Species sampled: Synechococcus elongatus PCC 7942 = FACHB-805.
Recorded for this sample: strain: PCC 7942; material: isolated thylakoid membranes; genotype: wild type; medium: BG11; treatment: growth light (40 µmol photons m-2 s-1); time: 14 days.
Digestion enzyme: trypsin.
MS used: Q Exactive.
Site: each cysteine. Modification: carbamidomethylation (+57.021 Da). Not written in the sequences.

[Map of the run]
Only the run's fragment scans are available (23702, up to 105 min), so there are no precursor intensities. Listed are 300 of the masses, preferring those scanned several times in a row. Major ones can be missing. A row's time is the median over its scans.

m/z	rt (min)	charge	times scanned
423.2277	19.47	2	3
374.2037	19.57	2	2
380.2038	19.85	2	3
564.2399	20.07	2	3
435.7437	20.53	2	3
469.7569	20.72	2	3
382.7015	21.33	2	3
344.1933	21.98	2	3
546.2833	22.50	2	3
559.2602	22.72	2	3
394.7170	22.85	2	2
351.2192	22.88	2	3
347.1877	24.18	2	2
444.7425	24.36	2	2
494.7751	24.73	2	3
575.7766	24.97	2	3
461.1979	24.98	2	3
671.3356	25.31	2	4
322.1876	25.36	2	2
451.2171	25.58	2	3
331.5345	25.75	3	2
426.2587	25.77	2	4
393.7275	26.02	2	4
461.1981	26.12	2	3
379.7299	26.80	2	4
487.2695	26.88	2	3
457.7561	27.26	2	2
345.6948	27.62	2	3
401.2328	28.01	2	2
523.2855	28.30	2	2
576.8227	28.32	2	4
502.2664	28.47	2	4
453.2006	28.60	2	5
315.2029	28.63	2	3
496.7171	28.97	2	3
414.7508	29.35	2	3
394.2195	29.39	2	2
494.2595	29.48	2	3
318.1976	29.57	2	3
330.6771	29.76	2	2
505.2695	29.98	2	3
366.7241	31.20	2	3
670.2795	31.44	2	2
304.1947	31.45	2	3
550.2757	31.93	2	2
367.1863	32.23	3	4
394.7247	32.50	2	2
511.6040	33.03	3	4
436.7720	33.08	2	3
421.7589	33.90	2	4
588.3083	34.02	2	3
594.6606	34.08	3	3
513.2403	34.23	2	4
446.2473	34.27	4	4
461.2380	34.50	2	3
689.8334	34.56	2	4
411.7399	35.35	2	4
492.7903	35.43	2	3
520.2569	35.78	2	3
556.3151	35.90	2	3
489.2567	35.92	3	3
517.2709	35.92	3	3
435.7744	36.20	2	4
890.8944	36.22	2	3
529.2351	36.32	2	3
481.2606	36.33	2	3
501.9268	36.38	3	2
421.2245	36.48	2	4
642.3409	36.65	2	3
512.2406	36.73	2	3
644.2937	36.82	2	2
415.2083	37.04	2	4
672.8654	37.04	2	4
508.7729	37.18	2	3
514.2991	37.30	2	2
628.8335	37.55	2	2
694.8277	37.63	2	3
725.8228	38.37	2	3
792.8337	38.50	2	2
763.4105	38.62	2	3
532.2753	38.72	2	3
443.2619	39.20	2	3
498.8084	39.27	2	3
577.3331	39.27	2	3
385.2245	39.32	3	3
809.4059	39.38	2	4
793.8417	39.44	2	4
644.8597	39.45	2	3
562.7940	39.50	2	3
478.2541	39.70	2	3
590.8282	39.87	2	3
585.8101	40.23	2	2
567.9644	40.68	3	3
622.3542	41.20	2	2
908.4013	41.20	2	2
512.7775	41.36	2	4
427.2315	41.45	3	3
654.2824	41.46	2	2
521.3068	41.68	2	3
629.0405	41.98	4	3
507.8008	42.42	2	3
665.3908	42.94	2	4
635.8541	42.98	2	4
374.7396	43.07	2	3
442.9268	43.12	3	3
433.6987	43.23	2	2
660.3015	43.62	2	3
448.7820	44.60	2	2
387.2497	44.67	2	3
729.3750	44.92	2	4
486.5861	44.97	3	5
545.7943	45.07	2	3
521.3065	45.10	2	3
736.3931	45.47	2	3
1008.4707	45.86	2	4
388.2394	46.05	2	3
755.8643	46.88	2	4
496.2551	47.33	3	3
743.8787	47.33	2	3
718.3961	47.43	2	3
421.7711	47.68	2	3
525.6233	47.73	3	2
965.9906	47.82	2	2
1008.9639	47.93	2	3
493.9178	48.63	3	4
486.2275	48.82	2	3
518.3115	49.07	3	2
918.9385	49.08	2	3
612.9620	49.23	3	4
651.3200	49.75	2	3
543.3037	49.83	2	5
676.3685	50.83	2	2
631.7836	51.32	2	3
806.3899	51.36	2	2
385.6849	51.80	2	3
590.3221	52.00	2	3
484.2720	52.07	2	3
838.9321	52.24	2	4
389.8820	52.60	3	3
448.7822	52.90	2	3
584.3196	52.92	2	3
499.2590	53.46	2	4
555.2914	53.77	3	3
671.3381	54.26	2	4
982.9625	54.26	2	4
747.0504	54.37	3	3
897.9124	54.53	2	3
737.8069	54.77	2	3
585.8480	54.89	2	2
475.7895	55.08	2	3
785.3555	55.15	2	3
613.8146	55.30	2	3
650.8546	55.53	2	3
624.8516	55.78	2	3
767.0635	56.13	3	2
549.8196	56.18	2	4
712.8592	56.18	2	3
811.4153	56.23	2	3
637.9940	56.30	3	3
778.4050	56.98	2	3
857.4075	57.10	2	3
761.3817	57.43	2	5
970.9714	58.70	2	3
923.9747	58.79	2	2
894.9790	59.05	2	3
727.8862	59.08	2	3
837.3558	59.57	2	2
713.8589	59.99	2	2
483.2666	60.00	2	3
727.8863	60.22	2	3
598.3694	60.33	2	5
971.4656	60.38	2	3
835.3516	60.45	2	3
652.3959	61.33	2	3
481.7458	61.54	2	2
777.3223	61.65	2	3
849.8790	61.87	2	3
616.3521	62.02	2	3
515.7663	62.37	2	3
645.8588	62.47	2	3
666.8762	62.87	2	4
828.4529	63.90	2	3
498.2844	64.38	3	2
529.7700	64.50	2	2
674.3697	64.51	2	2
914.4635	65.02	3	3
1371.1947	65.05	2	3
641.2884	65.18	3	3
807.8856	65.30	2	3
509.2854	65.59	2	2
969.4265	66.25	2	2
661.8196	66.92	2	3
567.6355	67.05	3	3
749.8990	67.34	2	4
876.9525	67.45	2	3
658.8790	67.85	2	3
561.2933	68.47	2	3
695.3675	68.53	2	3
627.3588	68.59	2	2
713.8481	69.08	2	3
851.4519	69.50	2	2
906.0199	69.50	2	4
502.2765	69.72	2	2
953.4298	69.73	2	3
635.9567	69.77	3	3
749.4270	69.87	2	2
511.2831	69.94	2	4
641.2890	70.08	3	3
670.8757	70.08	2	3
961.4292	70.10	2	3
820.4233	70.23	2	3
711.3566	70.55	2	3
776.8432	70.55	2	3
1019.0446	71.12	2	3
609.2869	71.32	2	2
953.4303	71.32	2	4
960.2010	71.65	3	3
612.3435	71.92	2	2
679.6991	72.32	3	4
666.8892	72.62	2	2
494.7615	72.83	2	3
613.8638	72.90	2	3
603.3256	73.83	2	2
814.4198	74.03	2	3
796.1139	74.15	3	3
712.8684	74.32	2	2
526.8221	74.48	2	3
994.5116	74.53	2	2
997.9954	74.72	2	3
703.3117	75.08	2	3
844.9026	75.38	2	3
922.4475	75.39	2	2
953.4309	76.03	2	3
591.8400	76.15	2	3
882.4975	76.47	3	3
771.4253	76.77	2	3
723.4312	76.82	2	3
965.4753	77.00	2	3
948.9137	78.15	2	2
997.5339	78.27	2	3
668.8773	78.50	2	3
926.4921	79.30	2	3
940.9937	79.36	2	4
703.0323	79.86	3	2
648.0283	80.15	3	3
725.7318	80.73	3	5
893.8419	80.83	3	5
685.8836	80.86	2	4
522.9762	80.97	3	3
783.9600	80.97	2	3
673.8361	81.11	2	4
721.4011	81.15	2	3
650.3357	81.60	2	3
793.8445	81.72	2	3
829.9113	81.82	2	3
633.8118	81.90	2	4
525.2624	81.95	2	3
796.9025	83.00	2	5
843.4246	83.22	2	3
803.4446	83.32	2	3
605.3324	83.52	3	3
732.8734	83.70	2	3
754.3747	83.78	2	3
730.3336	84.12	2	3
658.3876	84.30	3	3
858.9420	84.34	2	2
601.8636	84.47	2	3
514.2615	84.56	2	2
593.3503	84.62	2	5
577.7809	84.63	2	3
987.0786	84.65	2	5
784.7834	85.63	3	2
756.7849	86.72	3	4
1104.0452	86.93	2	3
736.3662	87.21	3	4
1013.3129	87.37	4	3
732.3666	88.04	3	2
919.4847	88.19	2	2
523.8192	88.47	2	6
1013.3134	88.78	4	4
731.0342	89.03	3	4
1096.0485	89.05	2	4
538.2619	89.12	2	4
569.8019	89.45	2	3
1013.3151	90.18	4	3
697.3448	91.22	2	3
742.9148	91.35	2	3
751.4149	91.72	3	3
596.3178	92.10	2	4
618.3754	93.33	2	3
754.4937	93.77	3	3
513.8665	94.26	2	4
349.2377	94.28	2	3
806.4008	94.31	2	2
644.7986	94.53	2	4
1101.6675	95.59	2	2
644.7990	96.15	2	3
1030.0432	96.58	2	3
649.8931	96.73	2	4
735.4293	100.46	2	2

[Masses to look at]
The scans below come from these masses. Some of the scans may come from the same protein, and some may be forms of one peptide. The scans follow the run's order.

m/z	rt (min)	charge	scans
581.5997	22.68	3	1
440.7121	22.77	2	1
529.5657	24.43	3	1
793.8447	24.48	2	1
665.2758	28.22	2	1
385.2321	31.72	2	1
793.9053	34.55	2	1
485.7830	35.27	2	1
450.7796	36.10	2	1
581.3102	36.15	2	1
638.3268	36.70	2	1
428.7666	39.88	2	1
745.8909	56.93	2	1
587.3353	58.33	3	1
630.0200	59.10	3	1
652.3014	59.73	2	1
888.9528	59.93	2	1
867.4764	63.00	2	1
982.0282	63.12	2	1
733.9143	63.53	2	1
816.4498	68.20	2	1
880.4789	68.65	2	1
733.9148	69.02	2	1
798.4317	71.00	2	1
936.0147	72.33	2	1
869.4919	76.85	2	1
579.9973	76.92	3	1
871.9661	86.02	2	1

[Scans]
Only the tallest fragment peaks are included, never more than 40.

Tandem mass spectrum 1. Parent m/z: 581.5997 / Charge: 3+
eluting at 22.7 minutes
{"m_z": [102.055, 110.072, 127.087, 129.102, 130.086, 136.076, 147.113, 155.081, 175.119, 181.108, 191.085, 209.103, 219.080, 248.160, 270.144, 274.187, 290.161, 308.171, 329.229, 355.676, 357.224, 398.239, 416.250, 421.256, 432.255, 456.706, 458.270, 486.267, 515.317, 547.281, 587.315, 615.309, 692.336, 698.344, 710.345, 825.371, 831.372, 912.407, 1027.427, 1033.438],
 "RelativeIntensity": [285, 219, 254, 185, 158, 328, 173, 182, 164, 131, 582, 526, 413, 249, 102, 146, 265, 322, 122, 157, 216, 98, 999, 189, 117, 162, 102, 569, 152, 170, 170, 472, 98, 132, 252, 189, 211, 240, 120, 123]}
Peptide: RSLEETDSDYDREK 0.99
Source protein: Chaperonin GroEL 2 (groEL2, Q5N3T6)
Peak labels: y1 at 147.113; y3 at 432.255; y4 at 547.281; y5 at 710.345; y5²⁺ at 355.676; y6 at 825.371; y7 at 912.407; y7²⁺ at 456.706; y8 at 1027.427; b3 at 357.224; b4 at 486.267; b5 at 615.309; b9 at 1033.438; y1-H2O at 129.102; y1-NH3 at 130.086; y5-H2O at 692.336; b6-H2O at 698.344; a3 at 329.229; a4 at 458.270; a5 at 587.315; E immonium at 102.055; Y immonium at 136.076

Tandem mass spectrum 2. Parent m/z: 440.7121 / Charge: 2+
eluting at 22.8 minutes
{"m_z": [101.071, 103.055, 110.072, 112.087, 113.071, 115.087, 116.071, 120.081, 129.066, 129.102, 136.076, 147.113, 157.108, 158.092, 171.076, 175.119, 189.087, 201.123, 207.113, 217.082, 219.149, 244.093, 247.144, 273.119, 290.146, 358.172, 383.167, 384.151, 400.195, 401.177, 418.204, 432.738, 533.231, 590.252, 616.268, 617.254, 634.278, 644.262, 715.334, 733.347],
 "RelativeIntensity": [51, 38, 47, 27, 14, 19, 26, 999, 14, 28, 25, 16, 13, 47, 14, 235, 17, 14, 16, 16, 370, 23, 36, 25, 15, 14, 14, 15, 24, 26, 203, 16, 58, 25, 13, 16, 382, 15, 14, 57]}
Peptide: FVTDQDR 0.99
Source protein: Chaperonin GroEL 2 (groEL2, Q5N3T6)
Peak labels: y1 at 175.119; y2 at 290.146; y3 at 418.204; y4 at 533.231; y5 at 634.278; y6 at 733.347; b2 at 247.144; y1-H2O at 157.108; y1-NH3 at 158.092; y2-NH3 at 273.119; y3-H2O at 400.195; y3-NH3 at 401.177; y5-H2O at 616.268; y5-NH3 at 617.254; y6-H2O at 715.334; y6-H2O²⁺ at 358.172; a2 at 219.149; internal TD-CO at 189.087; internal VT at 201.123; internal TD at 217.082; internal DQ at 244.093; Q immonium at 101.071; R-NH3 immonium at 112.087; F immonium at 120.081

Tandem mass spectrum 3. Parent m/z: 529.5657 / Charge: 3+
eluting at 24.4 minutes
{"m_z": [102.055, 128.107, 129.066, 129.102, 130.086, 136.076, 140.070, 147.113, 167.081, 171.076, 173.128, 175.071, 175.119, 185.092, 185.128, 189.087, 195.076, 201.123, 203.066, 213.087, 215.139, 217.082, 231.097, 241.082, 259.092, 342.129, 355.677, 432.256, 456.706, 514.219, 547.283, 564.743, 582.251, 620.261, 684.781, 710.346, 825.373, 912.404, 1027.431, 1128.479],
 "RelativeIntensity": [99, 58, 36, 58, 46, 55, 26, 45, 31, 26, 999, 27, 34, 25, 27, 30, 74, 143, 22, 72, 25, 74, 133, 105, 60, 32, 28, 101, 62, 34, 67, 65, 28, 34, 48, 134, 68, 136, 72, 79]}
Compared with scan 1, the neutral mass is about 156.10 Da lighter. Shared peaks include scan 1's y3, y4, y5, y5²⁺, y6, y7, y7²⁺ and y8. Shifted by that mass: that scan's b3 to 201.123 (b2 here).
Peptide: SLEETDSDYDREK 0.99
Source protein: Chaperonin GroEL 2 (groEL2, Q5N3T6)
Peak labels: y1 at 147.113; y3 at 432.256; y4 at 547.283; y5 at 710.346; y5²⁺ at 355.677; y6 at 825.373; y7 at 912.404; y7²⁺ at 456.706; y8 at 1027.431; y8²⁺ at 514.219; y9 at 1128.479; y9²⁺ at 564.743; b2 at 201.123; y1-H2O at 129.102; y1-NH3 at 130.086; y10-H2O²⁺ at 620.261; y11-H2O²⁺ at 684.781; a2 at 173.128; internal DS-CO at 175.071; internal TD-CO at 189.087; internal DS at 203.066; internal ET-H2O at 213.087; internal TD at 217.082; internal ET at 231.097; internal EE-H2O at 241.082; internal EE at 259.092; E immonium at 102.055; Y immonium at 136.076

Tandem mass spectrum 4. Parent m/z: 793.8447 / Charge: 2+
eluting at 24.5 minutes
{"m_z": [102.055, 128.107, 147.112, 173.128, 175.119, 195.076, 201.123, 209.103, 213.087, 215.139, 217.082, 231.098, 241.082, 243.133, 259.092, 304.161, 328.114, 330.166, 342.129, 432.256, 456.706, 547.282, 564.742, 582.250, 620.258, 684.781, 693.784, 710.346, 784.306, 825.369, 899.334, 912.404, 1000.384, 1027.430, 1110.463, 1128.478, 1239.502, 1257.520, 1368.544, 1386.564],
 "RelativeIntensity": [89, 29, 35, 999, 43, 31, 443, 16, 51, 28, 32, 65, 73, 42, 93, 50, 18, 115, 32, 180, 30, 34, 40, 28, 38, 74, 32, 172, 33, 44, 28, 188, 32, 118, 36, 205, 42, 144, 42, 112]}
The same neutral mass as scan 3, at another charge and at about the same time. Shared peaks include scan 3's y4, y5, y6, y7, y7²⁺, y8, y9 and y9²⁺.
Peptide: SLEETDSDYDREK 0.99
Source protein: Chaperonin GroEL 2 (groEL2, Q5N3T6)
Peak labels: y1 at 147.112; y3 at 432.256; y4 at 547.282; y5 at 710.346; y6 at 825.369; y7 at 912.404; y7²⁺ at 456.706; y8 at 1027.430; y9 at 1128.478; y9²⁺ at 564.742; y10 at 1257.520; y11 at 1386.564; y11²⁺ at 693.784; b2 at 201.123; b3 at 330.166; y9-H2O at 1110.463; y10-H2O at 1239.502; y10-H2O²⁺ at 620.258; y11-H2O at 1368.544; y11-H2O²⁺ at 684.781; a2 at 173.128; internal ET-H2O at 213.087; internal LE-CO at 215.139; internal TD at 217.082; internal ET at 231.098; internal EE-H2O at 241.082; internal LE at 243.133; internal EE at 259.092; E immonium at 102.055

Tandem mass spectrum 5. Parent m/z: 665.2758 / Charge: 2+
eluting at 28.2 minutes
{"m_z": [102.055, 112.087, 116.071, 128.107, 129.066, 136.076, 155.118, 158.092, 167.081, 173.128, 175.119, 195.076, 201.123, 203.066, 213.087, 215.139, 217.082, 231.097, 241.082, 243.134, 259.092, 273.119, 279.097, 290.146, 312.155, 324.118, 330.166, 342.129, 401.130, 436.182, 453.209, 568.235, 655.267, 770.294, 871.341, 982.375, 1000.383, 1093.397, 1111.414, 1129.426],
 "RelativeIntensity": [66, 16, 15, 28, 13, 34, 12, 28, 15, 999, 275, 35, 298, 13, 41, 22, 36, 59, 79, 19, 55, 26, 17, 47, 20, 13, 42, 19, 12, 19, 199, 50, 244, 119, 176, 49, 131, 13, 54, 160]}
Relative to scan 4, the neutral mass is about 257.14 Da lighter. Recurring here: scan 4's b2 and b3. Shifted by that mass: that scan's y3 to 175.119 (y1 here), y4 to 290.146 (y2 here), y5 to 453.209 (y3 here), y6 to 568.235 (y4 here), y7 to 655.267 (y5 here).
Peptide: SLEETDSDYDR 0.99
Source protein: Chaperonin GroEL 2 (groEL2, Q5N3T6)
Peak labels: y1 at 175.119; y2 at 290.146; y3 at 453.209; y4 at 568.235; y5 at 655.267; y6 at 770.294; y7 at 871.341; y8 at 1000.383; y9 at 1129.426; b2 at 201.123; b3 at 330.166; y1-NH3 at 158.092; y2-NH3 at 273.119; y8-H2O at 982.375; y9-H2O at 1111.414; b3-H2O at 312.155; a2 at 173.128; internal DS at 203.066; internal ET-H2O at 213.087; internal LE-CO at 215.139; internal TD at 217.082; internal ET at 231.097; internal EE-H2O at 241.082; internal LE at 243.134; internal EE at 259.092; internal DY at 279.097; E immonium at 102.055; R-NH3 immonium at 112.087; Y immonium at 136.076

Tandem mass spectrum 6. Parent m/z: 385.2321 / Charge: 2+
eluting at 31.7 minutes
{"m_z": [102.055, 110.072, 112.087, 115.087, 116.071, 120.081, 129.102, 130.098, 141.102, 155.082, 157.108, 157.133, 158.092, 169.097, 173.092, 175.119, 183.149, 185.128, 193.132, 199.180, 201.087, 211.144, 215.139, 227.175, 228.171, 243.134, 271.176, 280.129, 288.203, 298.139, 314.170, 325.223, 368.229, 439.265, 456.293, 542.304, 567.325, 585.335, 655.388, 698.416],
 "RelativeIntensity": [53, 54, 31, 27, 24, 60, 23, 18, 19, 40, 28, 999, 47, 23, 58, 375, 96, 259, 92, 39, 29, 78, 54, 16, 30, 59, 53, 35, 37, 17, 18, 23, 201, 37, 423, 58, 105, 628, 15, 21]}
Peptide: ALEAPLR 0.99
Source protein: Chaperonin GroEL 2 (groEL2, Q5N3T6)
Peak labels: y1 at 175.119; y2 at 288.203; y4 at 456.293; y5 at 585.335; y6 at 698.416; b2 at 185.128; b3 at 314.170; y1-H2O at 157.108; y1-NH3 at 158.092; y2-NH3 at 271.176; y3-NH3 at 368.229; y4-NH3 at 439.265; y5-H2O at 567.325; a2 at 157.133; internal AP-CO at 141.102; internal AP at 169.097; internal EA-CO at 173.092; internal PL-CO at 183.149; internal EA at 201.087; internal PL at 211.144; internal LE-CO at 215.139; internal LE at 243.134; internal EAP-H2O at 280.129; internal EAP at 298.139; E immonium at 102.055; R-NH3 immonium at 112.087

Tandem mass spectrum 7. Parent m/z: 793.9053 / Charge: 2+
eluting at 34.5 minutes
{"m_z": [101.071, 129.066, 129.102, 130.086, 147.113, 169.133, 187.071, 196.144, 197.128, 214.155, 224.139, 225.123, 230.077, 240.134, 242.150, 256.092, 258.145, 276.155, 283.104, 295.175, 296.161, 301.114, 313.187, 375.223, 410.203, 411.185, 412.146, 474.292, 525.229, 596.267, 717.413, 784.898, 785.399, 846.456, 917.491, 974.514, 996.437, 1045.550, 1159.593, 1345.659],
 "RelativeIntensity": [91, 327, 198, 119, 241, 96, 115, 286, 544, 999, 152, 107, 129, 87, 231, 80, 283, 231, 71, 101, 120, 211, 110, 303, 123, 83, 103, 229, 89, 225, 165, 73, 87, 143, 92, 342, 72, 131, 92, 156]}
Peptide: QIADNAGAEGSVVVEK 0.99
Source protein: Chaperonin GroEL 2 (groEL2, Q5N3T6)
Peak labels: y1 at 147.113; y2 at 276.155; y3 at 375.223; y4 at 474.292; y7 at 717.413; y8 at 846.456; y9 at 917.491; y10 at 974.514; y11 at 1045.550; y12 at 1159.593; y14 at 1345.659; b2 at 242.150; b3 at 313.187; y1-H2O at 129.102; y1-NH3 at 130.086; y2-H2O at 258.145; b2-H2O at 224.139; b2-NH3 at 225.123; b3-H2O at 295.175; b3-NH3 at 296.161; b4-H2O at 410.203; b4-NH3 at 411.185; b5-NH3 at 525.229; b6-NH3 at 596.267; b11-H2O at 996.437; a1 at 101.071; a2 at 214.155; precursor-H2O²⁺ at 784.898; internal AG at 129.066; internal AD at 187.071; internal DN at 230.077; internal ADN at 301.114; precursor-H2O²⁺ iso1 at 785.399

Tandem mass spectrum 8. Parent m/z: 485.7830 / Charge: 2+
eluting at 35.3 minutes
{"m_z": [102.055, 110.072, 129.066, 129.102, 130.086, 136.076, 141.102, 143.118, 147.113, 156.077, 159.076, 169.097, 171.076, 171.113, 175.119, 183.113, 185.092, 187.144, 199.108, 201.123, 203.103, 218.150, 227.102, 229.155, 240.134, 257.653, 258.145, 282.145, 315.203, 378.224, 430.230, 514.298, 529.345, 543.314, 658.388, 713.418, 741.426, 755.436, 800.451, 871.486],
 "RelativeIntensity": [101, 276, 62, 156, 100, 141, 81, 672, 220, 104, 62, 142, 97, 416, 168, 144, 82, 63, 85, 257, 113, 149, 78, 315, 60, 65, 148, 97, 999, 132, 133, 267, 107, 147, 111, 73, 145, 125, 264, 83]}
Peptide: VASGILDPAK 0.99
Source protein: Chaperonin GroEL 2 (groEL2, Q5N3T6)
Peak labels: y1 at 147.113; y2 at 218.150; y3 at 315.203; y4 at 430.230; y5 at 543.314; y7 at 713.418; y8 at 800.451; y9 at 871.486; b2 at 171.113; b3 at 258.145; y1-H2O at 129.102; y1-NH3 at 130.086; y2-NH3 at 201.123; b3-H2O at 240.134; a2 at 143.118; internal PA-CO at 141.102; internal AS at 159.076; internal PA at 169.097

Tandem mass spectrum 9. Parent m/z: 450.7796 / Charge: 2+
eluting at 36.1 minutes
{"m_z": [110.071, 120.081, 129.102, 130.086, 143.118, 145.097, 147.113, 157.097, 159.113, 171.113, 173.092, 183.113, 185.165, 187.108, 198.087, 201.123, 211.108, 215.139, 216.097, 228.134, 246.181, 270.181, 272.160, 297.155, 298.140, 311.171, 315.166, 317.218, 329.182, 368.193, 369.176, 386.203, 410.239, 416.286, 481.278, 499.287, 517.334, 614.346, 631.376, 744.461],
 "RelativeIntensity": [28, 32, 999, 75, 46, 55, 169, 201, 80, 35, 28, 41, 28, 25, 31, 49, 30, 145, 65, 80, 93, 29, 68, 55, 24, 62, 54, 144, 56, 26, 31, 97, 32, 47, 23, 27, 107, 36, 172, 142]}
Peptide: GVLNTVAVK 0.99
Source protein: Chaperonin GroEL 2 (groEL2, Q5N3T6)
Peak labels: y1 at 147.113; y2 at 246.181; y3 at 317.218; y4 at 416.286; y5 at 517.334; y6 at 631.376; y7 at 744.461; b2 at 157.097; b3 at 270.181; y1-NH3 at 130.086; y6-NH3 at 614.346; a2 at 129.102; internal VA-CO at 143.118; internal VA at 171.113; internal TV-H2O at 183.113; internal NT-H2O at 198.087; internal TV at 201.123; internal NT at 216.097; internal LN at 228.134; internal TVA at 272.160; internal NTV-H2O at 297.155; internal LNT-H2O at 311.171; internal NTV at 315.166; internal LNT at 329.182; internal NTVA at 386.203

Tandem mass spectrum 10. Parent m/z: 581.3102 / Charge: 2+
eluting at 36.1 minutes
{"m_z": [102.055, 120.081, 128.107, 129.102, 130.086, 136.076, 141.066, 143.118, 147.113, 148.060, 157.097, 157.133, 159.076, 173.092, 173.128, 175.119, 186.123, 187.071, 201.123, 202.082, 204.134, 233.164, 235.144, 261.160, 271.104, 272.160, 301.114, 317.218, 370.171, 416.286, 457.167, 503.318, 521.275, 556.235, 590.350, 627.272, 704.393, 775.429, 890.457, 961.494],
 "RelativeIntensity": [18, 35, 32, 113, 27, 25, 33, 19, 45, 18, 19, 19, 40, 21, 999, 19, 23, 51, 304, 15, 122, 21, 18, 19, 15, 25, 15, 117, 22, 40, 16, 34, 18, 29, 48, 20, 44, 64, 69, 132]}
Peptide: SLADANSSVLGK 0.99
Source protein: Chaperonin GroEL 2 (groEL2, Q5N3T6)
Peak labels: y1 at 147.113; y2 at 204.134; y3 at 317.218; y4 at 416.286; y5 at 503.318; y6 at 590.350; y7 at 704.393; y8 at 775.429; y9 at 890.457; y10 at 961.494; b2 at 201.123; b3 at 272.160; y1-H2O at 129.102; y1-NH3 at 130.086; y2-H2O at 186.123; a2 at 173.128; internal AD-CO at 159.076; internal AD at 187.071; internal NS at 202.082; internal DAN at 301.114

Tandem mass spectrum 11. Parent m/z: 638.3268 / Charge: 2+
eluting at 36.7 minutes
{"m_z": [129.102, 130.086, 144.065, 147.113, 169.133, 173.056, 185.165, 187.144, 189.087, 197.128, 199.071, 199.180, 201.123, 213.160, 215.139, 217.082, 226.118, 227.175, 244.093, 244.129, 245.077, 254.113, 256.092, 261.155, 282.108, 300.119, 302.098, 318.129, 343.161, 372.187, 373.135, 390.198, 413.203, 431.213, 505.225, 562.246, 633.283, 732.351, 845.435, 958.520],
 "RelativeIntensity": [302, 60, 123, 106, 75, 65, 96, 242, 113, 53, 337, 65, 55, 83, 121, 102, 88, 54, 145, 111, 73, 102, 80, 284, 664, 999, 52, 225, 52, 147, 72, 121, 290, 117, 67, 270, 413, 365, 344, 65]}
Peptide: DTTIIVAGDENK 0.99
Source protein: Chaperonin GroEL 2 (groEL2, Q5N3T6)
Peak labels: y1 at 147.113; y2 at 261.155; y3 at 390.198; y4 at 505.225; y5 at 562.246; y6 at 633.283; y7 at 732.351; y8 at 845.435; y9 at 958.520; b2 at 217.082; b3 at 318.129; b4 at 431.213; y1-H2O at 129.102; y1-NH3 at 130.086; y2-NH3 at 244.129; y3-H2O at 372.187; b2-H2O at 199.071; b3-H2O at 300.119; b4-H2O at 413.203; a2 at 189.087; internal GD at 173.056; internal IV-CO at 185.165; internal TI-CO at 187.144; internal TI-H2O at 197.128; internal II-CO at 199.180; internal IV at 213.160; internal TI at 215.139; internal II at 227.175; internal EN at 244.093; internal DE at 245.077; internal GDE at 302.098; internal VAGD at 343.161; internal AGDE at 373.135

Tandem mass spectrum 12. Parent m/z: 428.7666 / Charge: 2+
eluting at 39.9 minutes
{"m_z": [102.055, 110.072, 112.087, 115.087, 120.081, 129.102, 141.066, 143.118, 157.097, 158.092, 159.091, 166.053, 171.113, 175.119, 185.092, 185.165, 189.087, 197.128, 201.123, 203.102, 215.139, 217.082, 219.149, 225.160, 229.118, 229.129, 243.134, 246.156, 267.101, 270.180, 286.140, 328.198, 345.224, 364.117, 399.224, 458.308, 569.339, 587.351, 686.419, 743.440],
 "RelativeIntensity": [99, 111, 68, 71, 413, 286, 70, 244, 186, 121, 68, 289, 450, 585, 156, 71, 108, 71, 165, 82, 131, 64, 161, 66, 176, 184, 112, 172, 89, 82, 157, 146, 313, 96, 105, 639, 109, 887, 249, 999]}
Peptide: LGVEIVAR 0.99
Source protein: Chaperonin GroEL 2 (groEL2, Q5N3T6)
Peak labels: y1 at 175.119; y2 at 246.156; y3 at 345.224; y4 at 458.308; y5 at 587.351; y6 at 686.419; y7 at 743.440; b2 at 171.113; b3 at 270.180; b4 at 399.224; y1-NH3 at 158.092; y2-NH3 at 229.129; y3-NH3 at 328.198; y5-H2O at 569.339; a2 at 143.118; internal GV-CO at 129.102; internal GV at 157.097; internal VE-CO at 201.123; internal EI-CO at 215.139; internal VE at 229.118; internal EI at 243.134; internal GVE at 286.140; E immonium at 102.055; R-NH3 immonium at 112.087

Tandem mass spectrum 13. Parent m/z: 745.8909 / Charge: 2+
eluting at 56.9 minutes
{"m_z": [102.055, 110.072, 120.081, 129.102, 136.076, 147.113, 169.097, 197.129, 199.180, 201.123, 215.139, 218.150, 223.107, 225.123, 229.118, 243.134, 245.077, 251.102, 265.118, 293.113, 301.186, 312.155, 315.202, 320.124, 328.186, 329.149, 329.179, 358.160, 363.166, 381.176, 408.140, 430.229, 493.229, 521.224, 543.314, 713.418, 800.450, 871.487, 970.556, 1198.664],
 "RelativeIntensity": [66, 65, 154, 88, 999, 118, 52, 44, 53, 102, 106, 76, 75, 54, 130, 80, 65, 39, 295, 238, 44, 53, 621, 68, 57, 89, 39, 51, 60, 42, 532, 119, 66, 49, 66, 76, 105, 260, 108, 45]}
Against scan 8, this peptide measures about 520.22 Da heavier. The peaks in common include scan 8's y1, y2, y3, y4, y5, y7, y8 and y9.
Peptide: YEDLVASGILDPAK 0.99
Source protein: Chaperonin GroEL 2 (groEL2, Q5N3T6)
Peak labels: y1 at 147.113; y2 at 218.150; y3 at 315.202; y4 at 430.229; y5 at 543.314; y7 at 713.418; y8 at 800.450; y9 at 871.487; y10 at 970.556; y12 at 1198.664; b2 at 293.113; b3 at 408.140; b4 at 521.224; y1-H2O at 129.102; y2-NH3 at 201.123; a2 at 265.118; a4 at 493.229; internal PA at 169.097; internal DL at 229.118; internal ED at 245.077; internal DLV at 328.186; internal ASGI at 329.179; internal EDL at 358.160; E immonium at 102.055; Y immonium at 136.076

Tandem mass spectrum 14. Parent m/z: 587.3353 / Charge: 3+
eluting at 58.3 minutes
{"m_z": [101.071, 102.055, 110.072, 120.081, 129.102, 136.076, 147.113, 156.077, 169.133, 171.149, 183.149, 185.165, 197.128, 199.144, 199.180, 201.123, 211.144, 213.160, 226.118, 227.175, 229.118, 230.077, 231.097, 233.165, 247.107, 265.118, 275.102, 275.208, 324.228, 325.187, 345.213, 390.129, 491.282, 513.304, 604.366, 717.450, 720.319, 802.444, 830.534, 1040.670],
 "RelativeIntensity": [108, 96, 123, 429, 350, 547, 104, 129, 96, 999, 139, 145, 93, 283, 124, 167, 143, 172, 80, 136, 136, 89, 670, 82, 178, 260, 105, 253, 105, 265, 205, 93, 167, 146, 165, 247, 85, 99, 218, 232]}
Peptide: VVEYDNPLILLTDKK 0.99
Source protein: Chaperonin GroEL 2 (groEL2, Q5N3T6)
Peak labels: y1 at 147.113; y2 at 275.208; y4 at 491.282; y5 at 604.366; y6 at 717.450; y7 at 830.534; y9 at 1040.670; b2 at 199.144; b6 at 720.319; y1-H2O at 129.102; a2 at 171.149; internal PLI at 324.228; internal NPL at 325.187; E immonium at 102.055; Y immonium at 136.076

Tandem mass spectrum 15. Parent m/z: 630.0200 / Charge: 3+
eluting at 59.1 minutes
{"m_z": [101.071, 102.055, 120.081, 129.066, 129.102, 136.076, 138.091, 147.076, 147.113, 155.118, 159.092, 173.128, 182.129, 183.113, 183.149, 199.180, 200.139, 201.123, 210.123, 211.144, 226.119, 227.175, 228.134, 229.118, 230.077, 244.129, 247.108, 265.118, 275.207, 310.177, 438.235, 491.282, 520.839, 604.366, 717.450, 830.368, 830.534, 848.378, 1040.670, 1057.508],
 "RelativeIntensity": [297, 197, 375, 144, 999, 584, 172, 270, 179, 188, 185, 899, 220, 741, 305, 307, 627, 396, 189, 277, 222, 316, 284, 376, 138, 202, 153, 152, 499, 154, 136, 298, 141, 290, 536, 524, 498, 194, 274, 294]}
Compared with scan 14, this peptide measures about 128.05 Da heavier. Shared peaks include that scan's y1, y2, y4, y5, y6, y7 and y9. Shifted by that mass: scan 14's b6 to 848.378 (b7 here).
Peptide: QVVEYDNPLILLTDKK 0.99
Source protein: Chaperonin GroEL 2 (groEL2, Q5N3T6)
Peak labels: y1 at 147.113; y2 at 275.207; y4 at 491.282; y5 at 604.366; y6 at 717.450; y7 at 830.534; y9 at 1040.670; y9²⁺ at 520.839; b2 at 228.134; b7 at 848.378; y1-H2O at 129.102; b2-H2O at 210.123; b3-NH3 at 310.177; b4-H2O at 438.235; b7-H2O at 830.368; a1 at 101.071; a2 at 200.139; internal PL-CO at 183.149; internal LI-CO at 199.180; internal VE-CO at 201.123; internal PL at 211.144; internal LI at 227.175; internal VE at 229.118; internal DN at 230.077; internal DK at 244.129; E immonium at 102.055; Y immonium at 136.076

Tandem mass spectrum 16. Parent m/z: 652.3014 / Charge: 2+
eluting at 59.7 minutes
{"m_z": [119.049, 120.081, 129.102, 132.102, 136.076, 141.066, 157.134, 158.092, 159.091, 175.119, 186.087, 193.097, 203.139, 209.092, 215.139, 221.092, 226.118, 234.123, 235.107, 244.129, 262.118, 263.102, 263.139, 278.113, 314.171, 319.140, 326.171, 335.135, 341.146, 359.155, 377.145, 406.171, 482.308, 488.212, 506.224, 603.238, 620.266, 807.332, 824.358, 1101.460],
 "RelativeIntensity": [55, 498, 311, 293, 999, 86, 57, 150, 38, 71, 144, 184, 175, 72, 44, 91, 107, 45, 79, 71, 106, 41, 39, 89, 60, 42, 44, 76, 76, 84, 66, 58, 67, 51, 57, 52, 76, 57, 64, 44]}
Peptide: DKDFNFGYNAL 0.99
Source protein: Chaperonin GroEL 2 (groEL2, Q5N3T6)
Peak labels: y1 at 132.102; y2 at 203.139; b2 at 244.129; b3 at 359.155; b4 at 506.224; b5 at 620.266; b7 at 824.358; b9 at 1101.460; b2-H2O at 226.118; b3-H2O at 341.146; b4-H2O at 488.212; b5-NH3 at 603.238; b7-NH3 at 807.332; internal NA-CO at 158.092; internal NA at 186.087; internal GY-CO at 193.097; internal GY at 221.092; internal FN-CO at 234.123; internal DF-CO at 235.107; internal FN at 262.118; internal DF at 263.102; internal YN at 278.113; internal NFG at 319.140; internal GYN at 335.135; internal DFN at 377.145; internal GYNA at 406.171; F immonium at 120.081; Y immonium at 136.076

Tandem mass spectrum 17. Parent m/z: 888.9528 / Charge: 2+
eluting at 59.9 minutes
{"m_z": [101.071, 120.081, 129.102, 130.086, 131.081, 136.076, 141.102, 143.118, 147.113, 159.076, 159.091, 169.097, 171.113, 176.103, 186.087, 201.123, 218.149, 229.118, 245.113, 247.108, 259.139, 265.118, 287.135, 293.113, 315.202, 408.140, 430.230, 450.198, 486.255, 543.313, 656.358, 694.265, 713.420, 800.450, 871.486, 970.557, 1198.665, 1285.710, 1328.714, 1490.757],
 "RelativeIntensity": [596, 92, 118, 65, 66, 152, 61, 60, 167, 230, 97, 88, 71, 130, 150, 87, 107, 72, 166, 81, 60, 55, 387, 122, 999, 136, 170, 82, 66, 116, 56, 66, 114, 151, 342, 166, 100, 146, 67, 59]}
Relative to scan 13, this peptide measures about 286.12 Da heavier. Recurring here: that scan's y3, y4, y5, y7, y8, y9, y10 and y12. Shifted by that mass: scan 13's b3 to 694.265 (b6 here).
Peptide: TGQYEDLVASGILDPAK 0.99
Source protein: Chaperonin GroEL 2 (groEL2, Q5N3T6)
Peak labels: y1 at 147.113; y2 at 218.149; y3 at 315.202; y4 at 430.230; y5 at 543.313; y7 at 713.420; y8 at 800.450; y9 at 871.486; y10 at 970.557; y12 at 1198.665; b2 at 159.076; b3 at 287.135; b4 at 450.198; b6 at 694.265; y1-H2O at 129.102; y1-NH3 at 130.086; y2-NH3 at 201.123; a2 at 131.081; a3 at 259.139; internal PA-CO at 141.102; internal VA-CO at 143.118; internal PA at 169.097; internal VA at 171.113; internal GQ at 186.087; internal DL at 229.118; internal YE-CO at 265.118; internal YE at 293.113; internal YED at 408.140; Q immonium at 101.071; Y immonium at 136.076

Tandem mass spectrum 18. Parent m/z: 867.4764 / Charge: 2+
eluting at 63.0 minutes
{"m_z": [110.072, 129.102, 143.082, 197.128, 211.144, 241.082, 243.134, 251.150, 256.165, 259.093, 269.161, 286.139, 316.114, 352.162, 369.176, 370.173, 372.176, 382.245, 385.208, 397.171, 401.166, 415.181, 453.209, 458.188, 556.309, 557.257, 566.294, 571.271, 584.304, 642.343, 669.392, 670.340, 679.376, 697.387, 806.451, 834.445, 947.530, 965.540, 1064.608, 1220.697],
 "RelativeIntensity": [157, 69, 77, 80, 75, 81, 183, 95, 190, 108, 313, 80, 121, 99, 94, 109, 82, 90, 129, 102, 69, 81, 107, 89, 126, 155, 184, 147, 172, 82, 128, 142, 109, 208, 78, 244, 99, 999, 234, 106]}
Peptide: AAIEEGVVPGGGTTLLHL 0.99
Source protein: Chaperonin GroEL 2 (groEL2, Q5N3T6)
Peak labels: y2 at 269.161; y3 at 382.245; y10 at 965.540; y11 at 1064.608; y13 at 1220.697; b2 at 143.082; b3 at 256.165; b4 at 385.208; b6 at 571.271; b7 at 670.340; y2-H2O at 251.150; y10-H2O at 947.530; a7 at 642.343; internal VP at 197.128; internal EE-H2O at 241.082; internal IE at 243.134; internal EE at 259.093; internal EGV at 286.139; internal EEG at 316.114; internal PGGGT at 370.173; internal IEE at 372.176; internal EEGV at 415.181; H immonium at 110.072

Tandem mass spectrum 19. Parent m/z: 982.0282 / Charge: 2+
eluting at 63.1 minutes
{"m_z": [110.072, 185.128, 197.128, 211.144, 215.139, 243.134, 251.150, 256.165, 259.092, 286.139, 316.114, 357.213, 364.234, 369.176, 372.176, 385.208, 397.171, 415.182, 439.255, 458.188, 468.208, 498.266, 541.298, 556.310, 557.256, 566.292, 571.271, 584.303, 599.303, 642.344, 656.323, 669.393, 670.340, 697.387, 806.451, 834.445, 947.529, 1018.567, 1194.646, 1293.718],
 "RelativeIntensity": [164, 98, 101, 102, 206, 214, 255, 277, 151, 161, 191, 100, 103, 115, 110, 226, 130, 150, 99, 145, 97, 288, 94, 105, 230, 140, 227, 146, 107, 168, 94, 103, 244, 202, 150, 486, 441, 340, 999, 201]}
Compared with scan 18, the neutral mass is about 229.10 Da heavier. Shared peaks include that scan's b3, b4, b6 and b7. Moved by the same mass: scan 18's y2 to 498.266 (y5 here), y10 to 1194.646 (y13 here), y11 to 1293.718 (y14 here).
Peptide: AAIEEGVVPGGGTTLLHLASA 0.90
Source protein: Chaperonin GroEL 2 (groEL2, Q5N3T6)
Peak labels: y5 at 498.266; y13 at 1194.646; y14 at 1293.718; b3 at 256.165; b4 at 385.208; b6 at 571.271; b7 at 670.340; a4 at 357.213; a7 at 642.344; internal EGV at 286.139; internal EEG at 316.114; internal LLH at 364.234; internal IEE at 372.176; internal EEGV at 415.182; H immonium at 110.072

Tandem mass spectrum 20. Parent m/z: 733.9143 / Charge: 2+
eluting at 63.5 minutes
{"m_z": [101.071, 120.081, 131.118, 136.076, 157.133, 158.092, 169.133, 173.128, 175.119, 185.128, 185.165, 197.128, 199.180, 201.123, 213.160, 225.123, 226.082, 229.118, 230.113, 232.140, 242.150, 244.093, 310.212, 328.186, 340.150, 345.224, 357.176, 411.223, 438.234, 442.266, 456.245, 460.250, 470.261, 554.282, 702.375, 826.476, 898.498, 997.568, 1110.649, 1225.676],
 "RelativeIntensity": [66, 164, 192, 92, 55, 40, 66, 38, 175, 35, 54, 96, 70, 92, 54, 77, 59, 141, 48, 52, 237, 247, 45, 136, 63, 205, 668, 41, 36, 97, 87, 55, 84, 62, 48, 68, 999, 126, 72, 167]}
Peptide: IQDLVPVLEDVAR 0.99
Source protein: Chaperonin GroEL 2 (groEL2, Q5N3T6)
Peak labels: y1 at 175.119; y3 at 345.224; y4 at 460.250; y6 at 702.375; y8 at 898.498; y9 at 997.568; y10 at 1110.649; y11 at 1225.676; b2 at 242.150; b3 at 357.176; b4 at 470.261; y1-NH3 at 158.092; b2-NH3 at 225.123; b3-NH3 at 340.150; a4 at 442.266; internal VP-CO at 169.133; internal LV-CO at 185.165; internal VP at 197.128; internal DL-CO at 201.123; internal LV at 213.160; internal DL at 229.118; internal QD at 244.093; internal LVP at 310.212; internal DLV at 328.186; internal QDLV at 456.245; internal PVLED at 554.282; Q immonium at 101.071

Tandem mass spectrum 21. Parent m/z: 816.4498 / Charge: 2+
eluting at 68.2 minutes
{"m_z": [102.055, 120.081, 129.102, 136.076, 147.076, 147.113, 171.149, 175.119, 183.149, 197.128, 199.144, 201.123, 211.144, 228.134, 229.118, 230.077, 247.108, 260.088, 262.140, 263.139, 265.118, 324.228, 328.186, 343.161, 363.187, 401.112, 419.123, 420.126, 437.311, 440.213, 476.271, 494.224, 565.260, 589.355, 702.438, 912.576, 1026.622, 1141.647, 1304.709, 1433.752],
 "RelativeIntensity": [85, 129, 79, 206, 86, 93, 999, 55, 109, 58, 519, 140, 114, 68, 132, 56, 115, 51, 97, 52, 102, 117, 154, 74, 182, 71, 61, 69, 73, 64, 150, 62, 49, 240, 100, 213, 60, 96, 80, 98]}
Relative to scan 14, this peptide measures about 128.10 Da lighter. Shared peaks include scan 14's b2 and y1. Shifted by that mass: that scan's y4 to 363.187 (y3 here), y5 to 476.271 (y4 here), y6 to 589.355 (y5 here), y7 to 702.438 (y6 here), y9 to 912.576 (y8 here).
Peptide: VVEYDNPLILLTDK 0.99
Source protein: Chaperonin GroEL 2 (groEL2, Q5N3T6)
Peak labels: y1 at 147.113; y2 at 262.140; y3 at 363.187; y4 at 476.271; y5 at 589.355; y6 at 702.438; y8 at 912.576; y9 at 1026.622; y10 at 1141.647; y11 at 1304.709; y12 at 1433.752; b2 at 199.144; b3 at 328.186; y1-H2O at 129.102; a2 at 171.149; internal PL-CO at 183.149; internal VE-CO at 201.123; internal PL at 211.144; internal VE at 229.118; internal DN at 230.077; internal PLI at 324.228; internal PLIL at 437.311; internal DNPL at 440.213; E immonium at 102.055; Y immonium at 136.076

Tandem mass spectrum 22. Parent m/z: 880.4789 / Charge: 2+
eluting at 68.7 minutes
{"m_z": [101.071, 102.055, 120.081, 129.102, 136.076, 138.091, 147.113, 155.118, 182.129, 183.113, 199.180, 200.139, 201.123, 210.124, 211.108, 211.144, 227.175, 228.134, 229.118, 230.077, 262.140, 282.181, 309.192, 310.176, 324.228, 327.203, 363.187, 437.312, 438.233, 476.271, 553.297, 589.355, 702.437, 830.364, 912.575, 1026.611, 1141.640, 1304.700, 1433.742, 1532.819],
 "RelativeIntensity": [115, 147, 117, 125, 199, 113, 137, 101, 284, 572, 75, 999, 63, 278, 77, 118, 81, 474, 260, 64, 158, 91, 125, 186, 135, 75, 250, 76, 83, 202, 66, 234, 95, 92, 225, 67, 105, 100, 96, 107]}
Against scan 21, the neutral mass is about 128.06 Da heavier. Recurring here: that scan's y4, y5, y6, y8, y9, y10, y11 and y12. Shifted by that mass: scan 21's b2 to 327.203 (b3 here).
Peptide: QVVEYDNPLILLTDK 0.99
Source protein: Chaperonin GroEL 2 (groEL2, Q5N3T6)
Peak labels: y1 at 147.113; y2 at 262.140; y3 at 363.187; y4 at 476.271; y5 at 589.355; y6 at 702.437; y8 at 912.575; y9 at 1026.611; y10 at 1141.640; y11 at 1304.700; y12 at 1433.742; y13 at 1532.819; b2 at 228.134; b3 at 327.203; y1-H2O at 129.102; b2-H2O at 210.124; b2-NH3 at 211.108; b3-H2O at 309.192; b3-NH3 at 310.176; b4-H2O at 438.233; b7-H2O at 830.364; a1 at 101.071; a2 at 200.139; internal LI-CO at 199.180; internal VE-CO at 201.123; internal PL at 211.144; internal LI at 227.175; internal VE at 229.118; internal DN at 230.077; internal PLI at 324.228; internal PLIL at 437.312; E immonium at 102.055; Y immonium at 136.076

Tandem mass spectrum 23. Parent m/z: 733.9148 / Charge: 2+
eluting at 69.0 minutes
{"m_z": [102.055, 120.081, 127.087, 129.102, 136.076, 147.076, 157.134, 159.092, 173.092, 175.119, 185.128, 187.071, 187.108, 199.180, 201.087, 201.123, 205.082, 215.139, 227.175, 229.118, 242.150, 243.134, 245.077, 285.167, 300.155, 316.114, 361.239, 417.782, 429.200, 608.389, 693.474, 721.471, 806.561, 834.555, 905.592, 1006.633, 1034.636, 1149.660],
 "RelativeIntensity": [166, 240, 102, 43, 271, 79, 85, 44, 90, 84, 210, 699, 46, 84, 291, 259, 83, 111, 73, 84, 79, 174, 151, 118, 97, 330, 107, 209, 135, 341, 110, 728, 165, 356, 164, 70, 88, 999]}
Peptide: AGRPLLIIAEDIEG 0.99
Source protein: Chaperonin GroEL 2 (groEL2, Q5N3T6)
Peak labels: y2 at 205.082; b3 at 285.167; b6 at 608.389; b7 at 721.471; b7²⁺ at 361.239; b8 at 834.555; b8²⁺ at 417.782; b9 at 905.592; b10 at 1034.636; b11 at 1149.660; y2-H2O at 187.071; y3-H2O at 300.155; a7 at 693.474; a8 at 806.561; internal IA-CO at 157.134; internal AE-CO at 173.092; internal IA at 185.128; internal LL-CO at 199.180; internal AE at 201.087; internal DI-CO at 201.123; internal IE-CO at 215.139; internal LL at 227.175; internal DI at 229.118; internal IE at 243.134; internal ED at 245.077; internal AED at 316.114; internal IAED at 429.200; E immonium at 102.055

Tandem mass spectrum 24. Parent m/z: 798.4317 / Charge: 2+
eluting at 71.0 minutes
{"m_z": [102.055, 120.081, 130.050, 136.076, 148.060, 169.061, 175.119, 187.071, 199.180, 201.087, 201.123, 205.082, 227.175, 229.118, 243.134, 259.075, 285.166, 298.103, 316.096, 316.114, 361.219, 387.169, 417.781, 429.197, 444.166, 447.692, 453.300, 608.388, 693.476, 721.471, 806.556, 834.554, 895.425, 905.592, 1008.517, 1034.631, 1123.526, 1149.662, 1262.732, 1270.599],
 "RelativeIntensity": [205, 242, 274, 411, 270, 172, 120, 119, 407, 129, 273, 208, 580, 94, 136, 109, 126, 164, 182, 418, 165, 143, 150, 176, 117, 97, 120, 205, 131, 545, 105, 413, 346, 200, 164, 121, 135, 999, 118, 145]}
Compared with scan 23, this peptide measures about 129.03 Da heavier. Shared peaks include scan 23's b3, b6, b7, b8, b8²⁺, b9, b10 and b11.
Peptide: AGRPLLIIAEDIEGE 0.90
Source protein: Chaperonin GroEL 2 (groEL2, Q5N3T6)
Peak labels: y1 at 148.060; y2 at 205.082; b3 at 285.166; b6 at 608.388; b7 at 721.471; b8 at 834.554; b8²⁺ at 417.781; b9 at 905.592; b9²⁺ at 453.300; b10 at 1034.631; b11 at 1149.662; y1-H2O at 130.050; y2-H2O at 187.071; y3-H2O at 316.114; y4-H2O at 429.197; a7 at 693.476; a8 at 806.556; internal LL-CO at 199.180; internal AE at 201.087; internal DI-CO at 201.123; internal LL at 227.175; internal DI at 229.118; internal IE at 243.134; E immonium at 102.055

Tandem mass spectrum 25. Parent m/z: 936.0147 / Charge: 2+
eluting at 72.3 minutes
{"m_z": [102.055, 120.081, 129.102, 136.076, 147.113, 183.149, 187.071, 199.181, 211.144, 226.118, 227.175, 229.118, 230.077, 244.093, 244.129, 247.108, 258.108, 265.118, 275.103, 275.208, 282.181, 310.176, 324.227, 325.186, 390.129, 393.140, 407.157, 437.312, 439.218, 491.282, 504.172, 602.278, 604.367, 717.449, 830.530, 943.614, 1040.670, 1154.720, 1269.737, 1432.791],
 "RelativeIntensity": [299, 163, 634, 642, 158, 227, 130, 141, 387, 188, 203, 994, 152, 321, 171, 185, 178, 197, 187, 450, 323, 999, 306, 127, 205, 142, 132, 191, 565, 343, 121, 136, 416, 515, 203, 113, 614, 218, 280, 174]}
Relative to scan 15, the neutral mass is about 17.02 Da lighter. Recurring here: scan 15's y1, y2, y4, y5, y6, y7 and y9.
Peptide: (pyro)-QVVEYDNPLILLTDKK 0.99
Source protein: Chaperonin GroEL 2 (groEL2, Q5N3T6)
Peak labels: y1 at 147.113; y2 at 275.208; y4 at 491.282; y5 at 604.367; y6 at 717.449; y7 at 830.530; y8 at 943.614; y9 at 1040.670; y10 at 1154.720; y11 at 1269.737; y12 at 1432.791; b3 at 310.176; b4 at 439.218; b5 at 602.278; y1-H2O at 129.102; a3 at 282.181; internal PL-CO at 183.149; internal LI-CO at 199.181; internal PL at 211.144; internal LI at 227.175; internal VE at 229.118; internal DN at 230.077; internal DK at 244.129; internal PLI at 324.227; internal NPL at 325.186; internal YDN at 393.140; internal PLIL at 437.312; E immonium at 102.055; Y immonium at 136.076

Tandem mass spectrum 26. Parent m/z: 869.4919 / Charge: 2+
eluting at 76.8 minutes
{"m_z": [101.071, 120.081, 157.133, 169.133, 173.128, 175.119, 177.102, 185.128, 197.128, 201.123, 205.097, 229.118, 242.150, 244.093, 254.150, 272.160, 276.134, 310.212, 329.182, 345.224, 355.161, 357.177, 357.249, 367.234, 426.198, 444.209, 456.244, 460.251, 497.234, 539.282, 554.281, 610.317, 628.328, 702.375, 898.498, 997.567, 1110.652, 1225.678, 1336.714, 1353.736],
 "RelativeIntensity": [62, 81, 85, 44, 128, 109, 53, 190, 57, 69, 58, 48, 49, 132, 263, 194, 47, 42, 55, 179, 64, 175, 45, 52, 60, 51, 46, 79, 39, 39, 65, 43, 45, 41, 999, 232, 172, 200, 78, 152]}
Against scan 20, this peptide measures about 271.16 Da heavier. The peaks in common include scan 20's y1, y3, y4, y6, y8, y9, y10 and y11. Shifted by that mass: that scan's b3 to 628.328 (b6 here).
Peptide: IASIQDLVPVLEDVAR 0.99
Source protein: Chaperonin GroEL 2 (groEL2, Q5N3T6)
Peak labels: y1 at 175.119; y3 at 345.224; y4 at 460.251; y6 at 702.375; y8 at 898.498; y9 at 997.567; y10 at 1110.652; y11 at 1225.678; y12 at 1353.736; b2 at 185.128; b3 at 272.160; b6 at 628.328; y12-NH3 at 1336.714; b3-H2O at 254.150; b4-H2O at 367.234; b6-H2O at 610.317; a2 at 157.133; internal VP-CO at 169.133; internal SI-CO at 173.128; internal VP at 197.128; internal SI at 201.123; internal DL at 229.118; internal IQ at 242.150; internal QD at 244.093; internal LVP at 310.212; internal SIQ at 329.182; internal IQD at 357.177; internal SIQD at 444.209; internal QDLV at 456.244; internal PVLED at 554.281; Q immonium at 101.071

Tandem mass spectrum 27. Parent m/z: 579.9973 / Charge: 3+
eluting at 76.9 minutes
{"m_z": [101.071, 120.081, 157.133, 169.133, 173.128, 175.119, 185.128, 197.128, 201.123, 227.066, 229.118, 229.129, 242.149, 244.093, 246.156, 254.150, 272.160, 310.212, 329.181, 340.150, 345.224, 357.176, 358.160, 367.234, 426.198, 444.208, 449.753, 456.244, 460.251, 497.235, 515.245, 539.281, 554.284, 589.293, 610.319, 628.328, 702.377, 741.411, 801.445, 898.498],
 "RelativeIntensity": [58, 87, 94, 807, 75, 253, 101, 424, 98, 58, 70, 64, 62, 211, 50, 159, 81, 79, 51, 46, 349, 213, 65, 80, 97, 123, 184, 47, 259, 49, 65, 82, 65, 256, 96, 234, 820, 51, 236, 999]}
Same neutral mass as scan 26, in a different charge state and at about the same time. The peaks in common include scan 26's b2, b3, b6, y1, y3, y4, y6 and y8.
Peptide: IASIQDLVPVLEDVAR 0.99
Source protein: Chaperonin GroEL 2 (groEL2, Q5N3T6)
Peak labels: y1 at 175.119; y2 at 246.156; y3 at 345.224; y4 at 460.251; y5 at 589.293; y6 at 702.377; y7 at 801.445; y8 at 898.498; y8²⁺ at 449.753; b2 at 185.128; b3 at 272.160; b6 at 628.328; b7 at 741.411; y2-NH3 at 229.129; b3-H2O at 254.150; b4-H2O at 367.234; b6-H2O at 610.319; a2 at 157.133; internal VP-CO at 169.133; internal SI-CO at 173.128; internal VP at 197.128; internal SI at 201.123; internal DL at 229.118; internal IQ at 242.149; internal QD at 244.093; internal LVP at 310.212; internal SIQ at 329.181; internal LED-H2O at 340.150; internal IQD at 357.176; internal LED at 358.160; internal SIQD at 444.208; internal QDLV at 456.244; internal PVLED at 554.284; Q immonium at 101.071

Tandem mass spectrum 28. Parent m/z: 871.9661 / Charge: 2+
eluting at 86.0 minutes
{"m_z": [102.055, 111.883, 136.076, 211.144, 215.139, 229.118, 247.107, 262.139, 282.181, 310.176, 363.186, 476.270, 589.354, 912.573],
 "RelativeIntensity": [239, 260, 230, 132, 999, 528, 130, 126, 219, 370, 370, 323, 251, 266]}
Against scan 22, the neutral mass is about 17.03 Da lighter. Shared peaks include that scan's y2, y3, y4, y5 and y8. Shifted by that mass: scan 22's b3 to 310.176.
Peptide: (pyro)-QVVEYDNPLILLTDK 0.90
Source protein: Chaperonin GroEL 2 (groEL2, Q5N3T6)
Peak labels: y2 at 262.139; y3 at 363.186; y4 at 476.270; y5 at 589.354; y8 at 912.573; b3 at 310.176; a3 at 282.181; internal PL at 211.144; internal LT at 215.139; internal VE at 229.118; E immonium at 102.055; Y immonium at 136.076

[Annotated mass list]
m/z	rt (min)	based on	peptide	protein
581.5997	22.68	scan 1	RSLEETDSDYDREK	groEL2
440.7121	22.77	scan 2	FVTDQDR	groEL2
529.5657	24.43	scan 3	SLEETDSDYDREK	groEL2
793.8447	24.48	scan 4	SLEETDSDYDREK	groEL2
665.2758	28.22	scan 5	SLEETDSDYDR	groEL2
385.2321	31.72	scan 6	ALEAPLR	groEL2
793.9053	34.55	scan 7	QIADNAGAEGSVVVEK	groEL2
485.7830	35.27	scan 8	VASGILDPAK	groEL2
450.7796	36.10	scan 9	GVLNTVAVK	groEL2
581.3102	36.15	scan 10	SLADANSSVLGK	groEL2
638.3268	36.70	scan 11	DTTIIVAGDENK	groEL2
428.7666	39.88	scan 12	LGVEIVAR	groEL2
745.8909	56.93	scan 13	YEDLVASGILDPAK	groEL2
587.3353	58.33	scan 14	VVEYDNPLILLTDKK	groEL2
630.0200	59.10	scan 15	QVVEYDNPLILLTDKK	groEL2
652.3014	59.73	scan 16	DKDFNFGYNAL	groEL2
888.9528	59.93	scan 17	TGQYEDLVASGILDPAK	groEL2
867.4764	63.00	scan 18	AAIEEGVVPGGGTTLLHL	groEL2
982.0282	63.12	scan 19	AAIEEGVVPGGGTTLLHLASA	groEL2
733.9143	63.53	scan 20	IQDLVPVLEDVAR	groEL2
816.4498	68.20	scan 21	VVEYDNPLILLTDK	groEL2
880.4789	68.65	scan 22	QVVEYDNPLILLTDK	groEL2
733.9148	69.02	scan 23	AGRPLLIIAEDIEG	groEL2
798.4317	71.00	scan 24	AGRPLLIIAEDIEGE	groEL2
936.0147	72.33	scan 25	(pyro)-QVVEYDNPLILLTDKK	groEL2
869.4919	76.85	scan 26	IASIQDLVPVLEDVAR	groEL2
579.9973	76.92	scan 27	IASIQDLVPVLEDVAR	groEL2
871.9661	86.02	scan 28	(pyro)-QVVEYDNPLILLTDK	groEL2

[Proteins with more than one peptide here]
- Scans 1, 2, 3, 4, 5, 6, 7, 8, 9, 10, 11, 12, 13, 14, 15, 16, 17, 18, 19, 20, 21, 22, 23, 24, 25, 26, 27 and 28: 24 peptides of Chaperonin GroEL 2 (groEL2, Q5N3T6). These scans cover residues 203-256, 268-276, 307-318, 327-338, 350-363, 404-424, 439-469 and 472-499 of its 555 residues.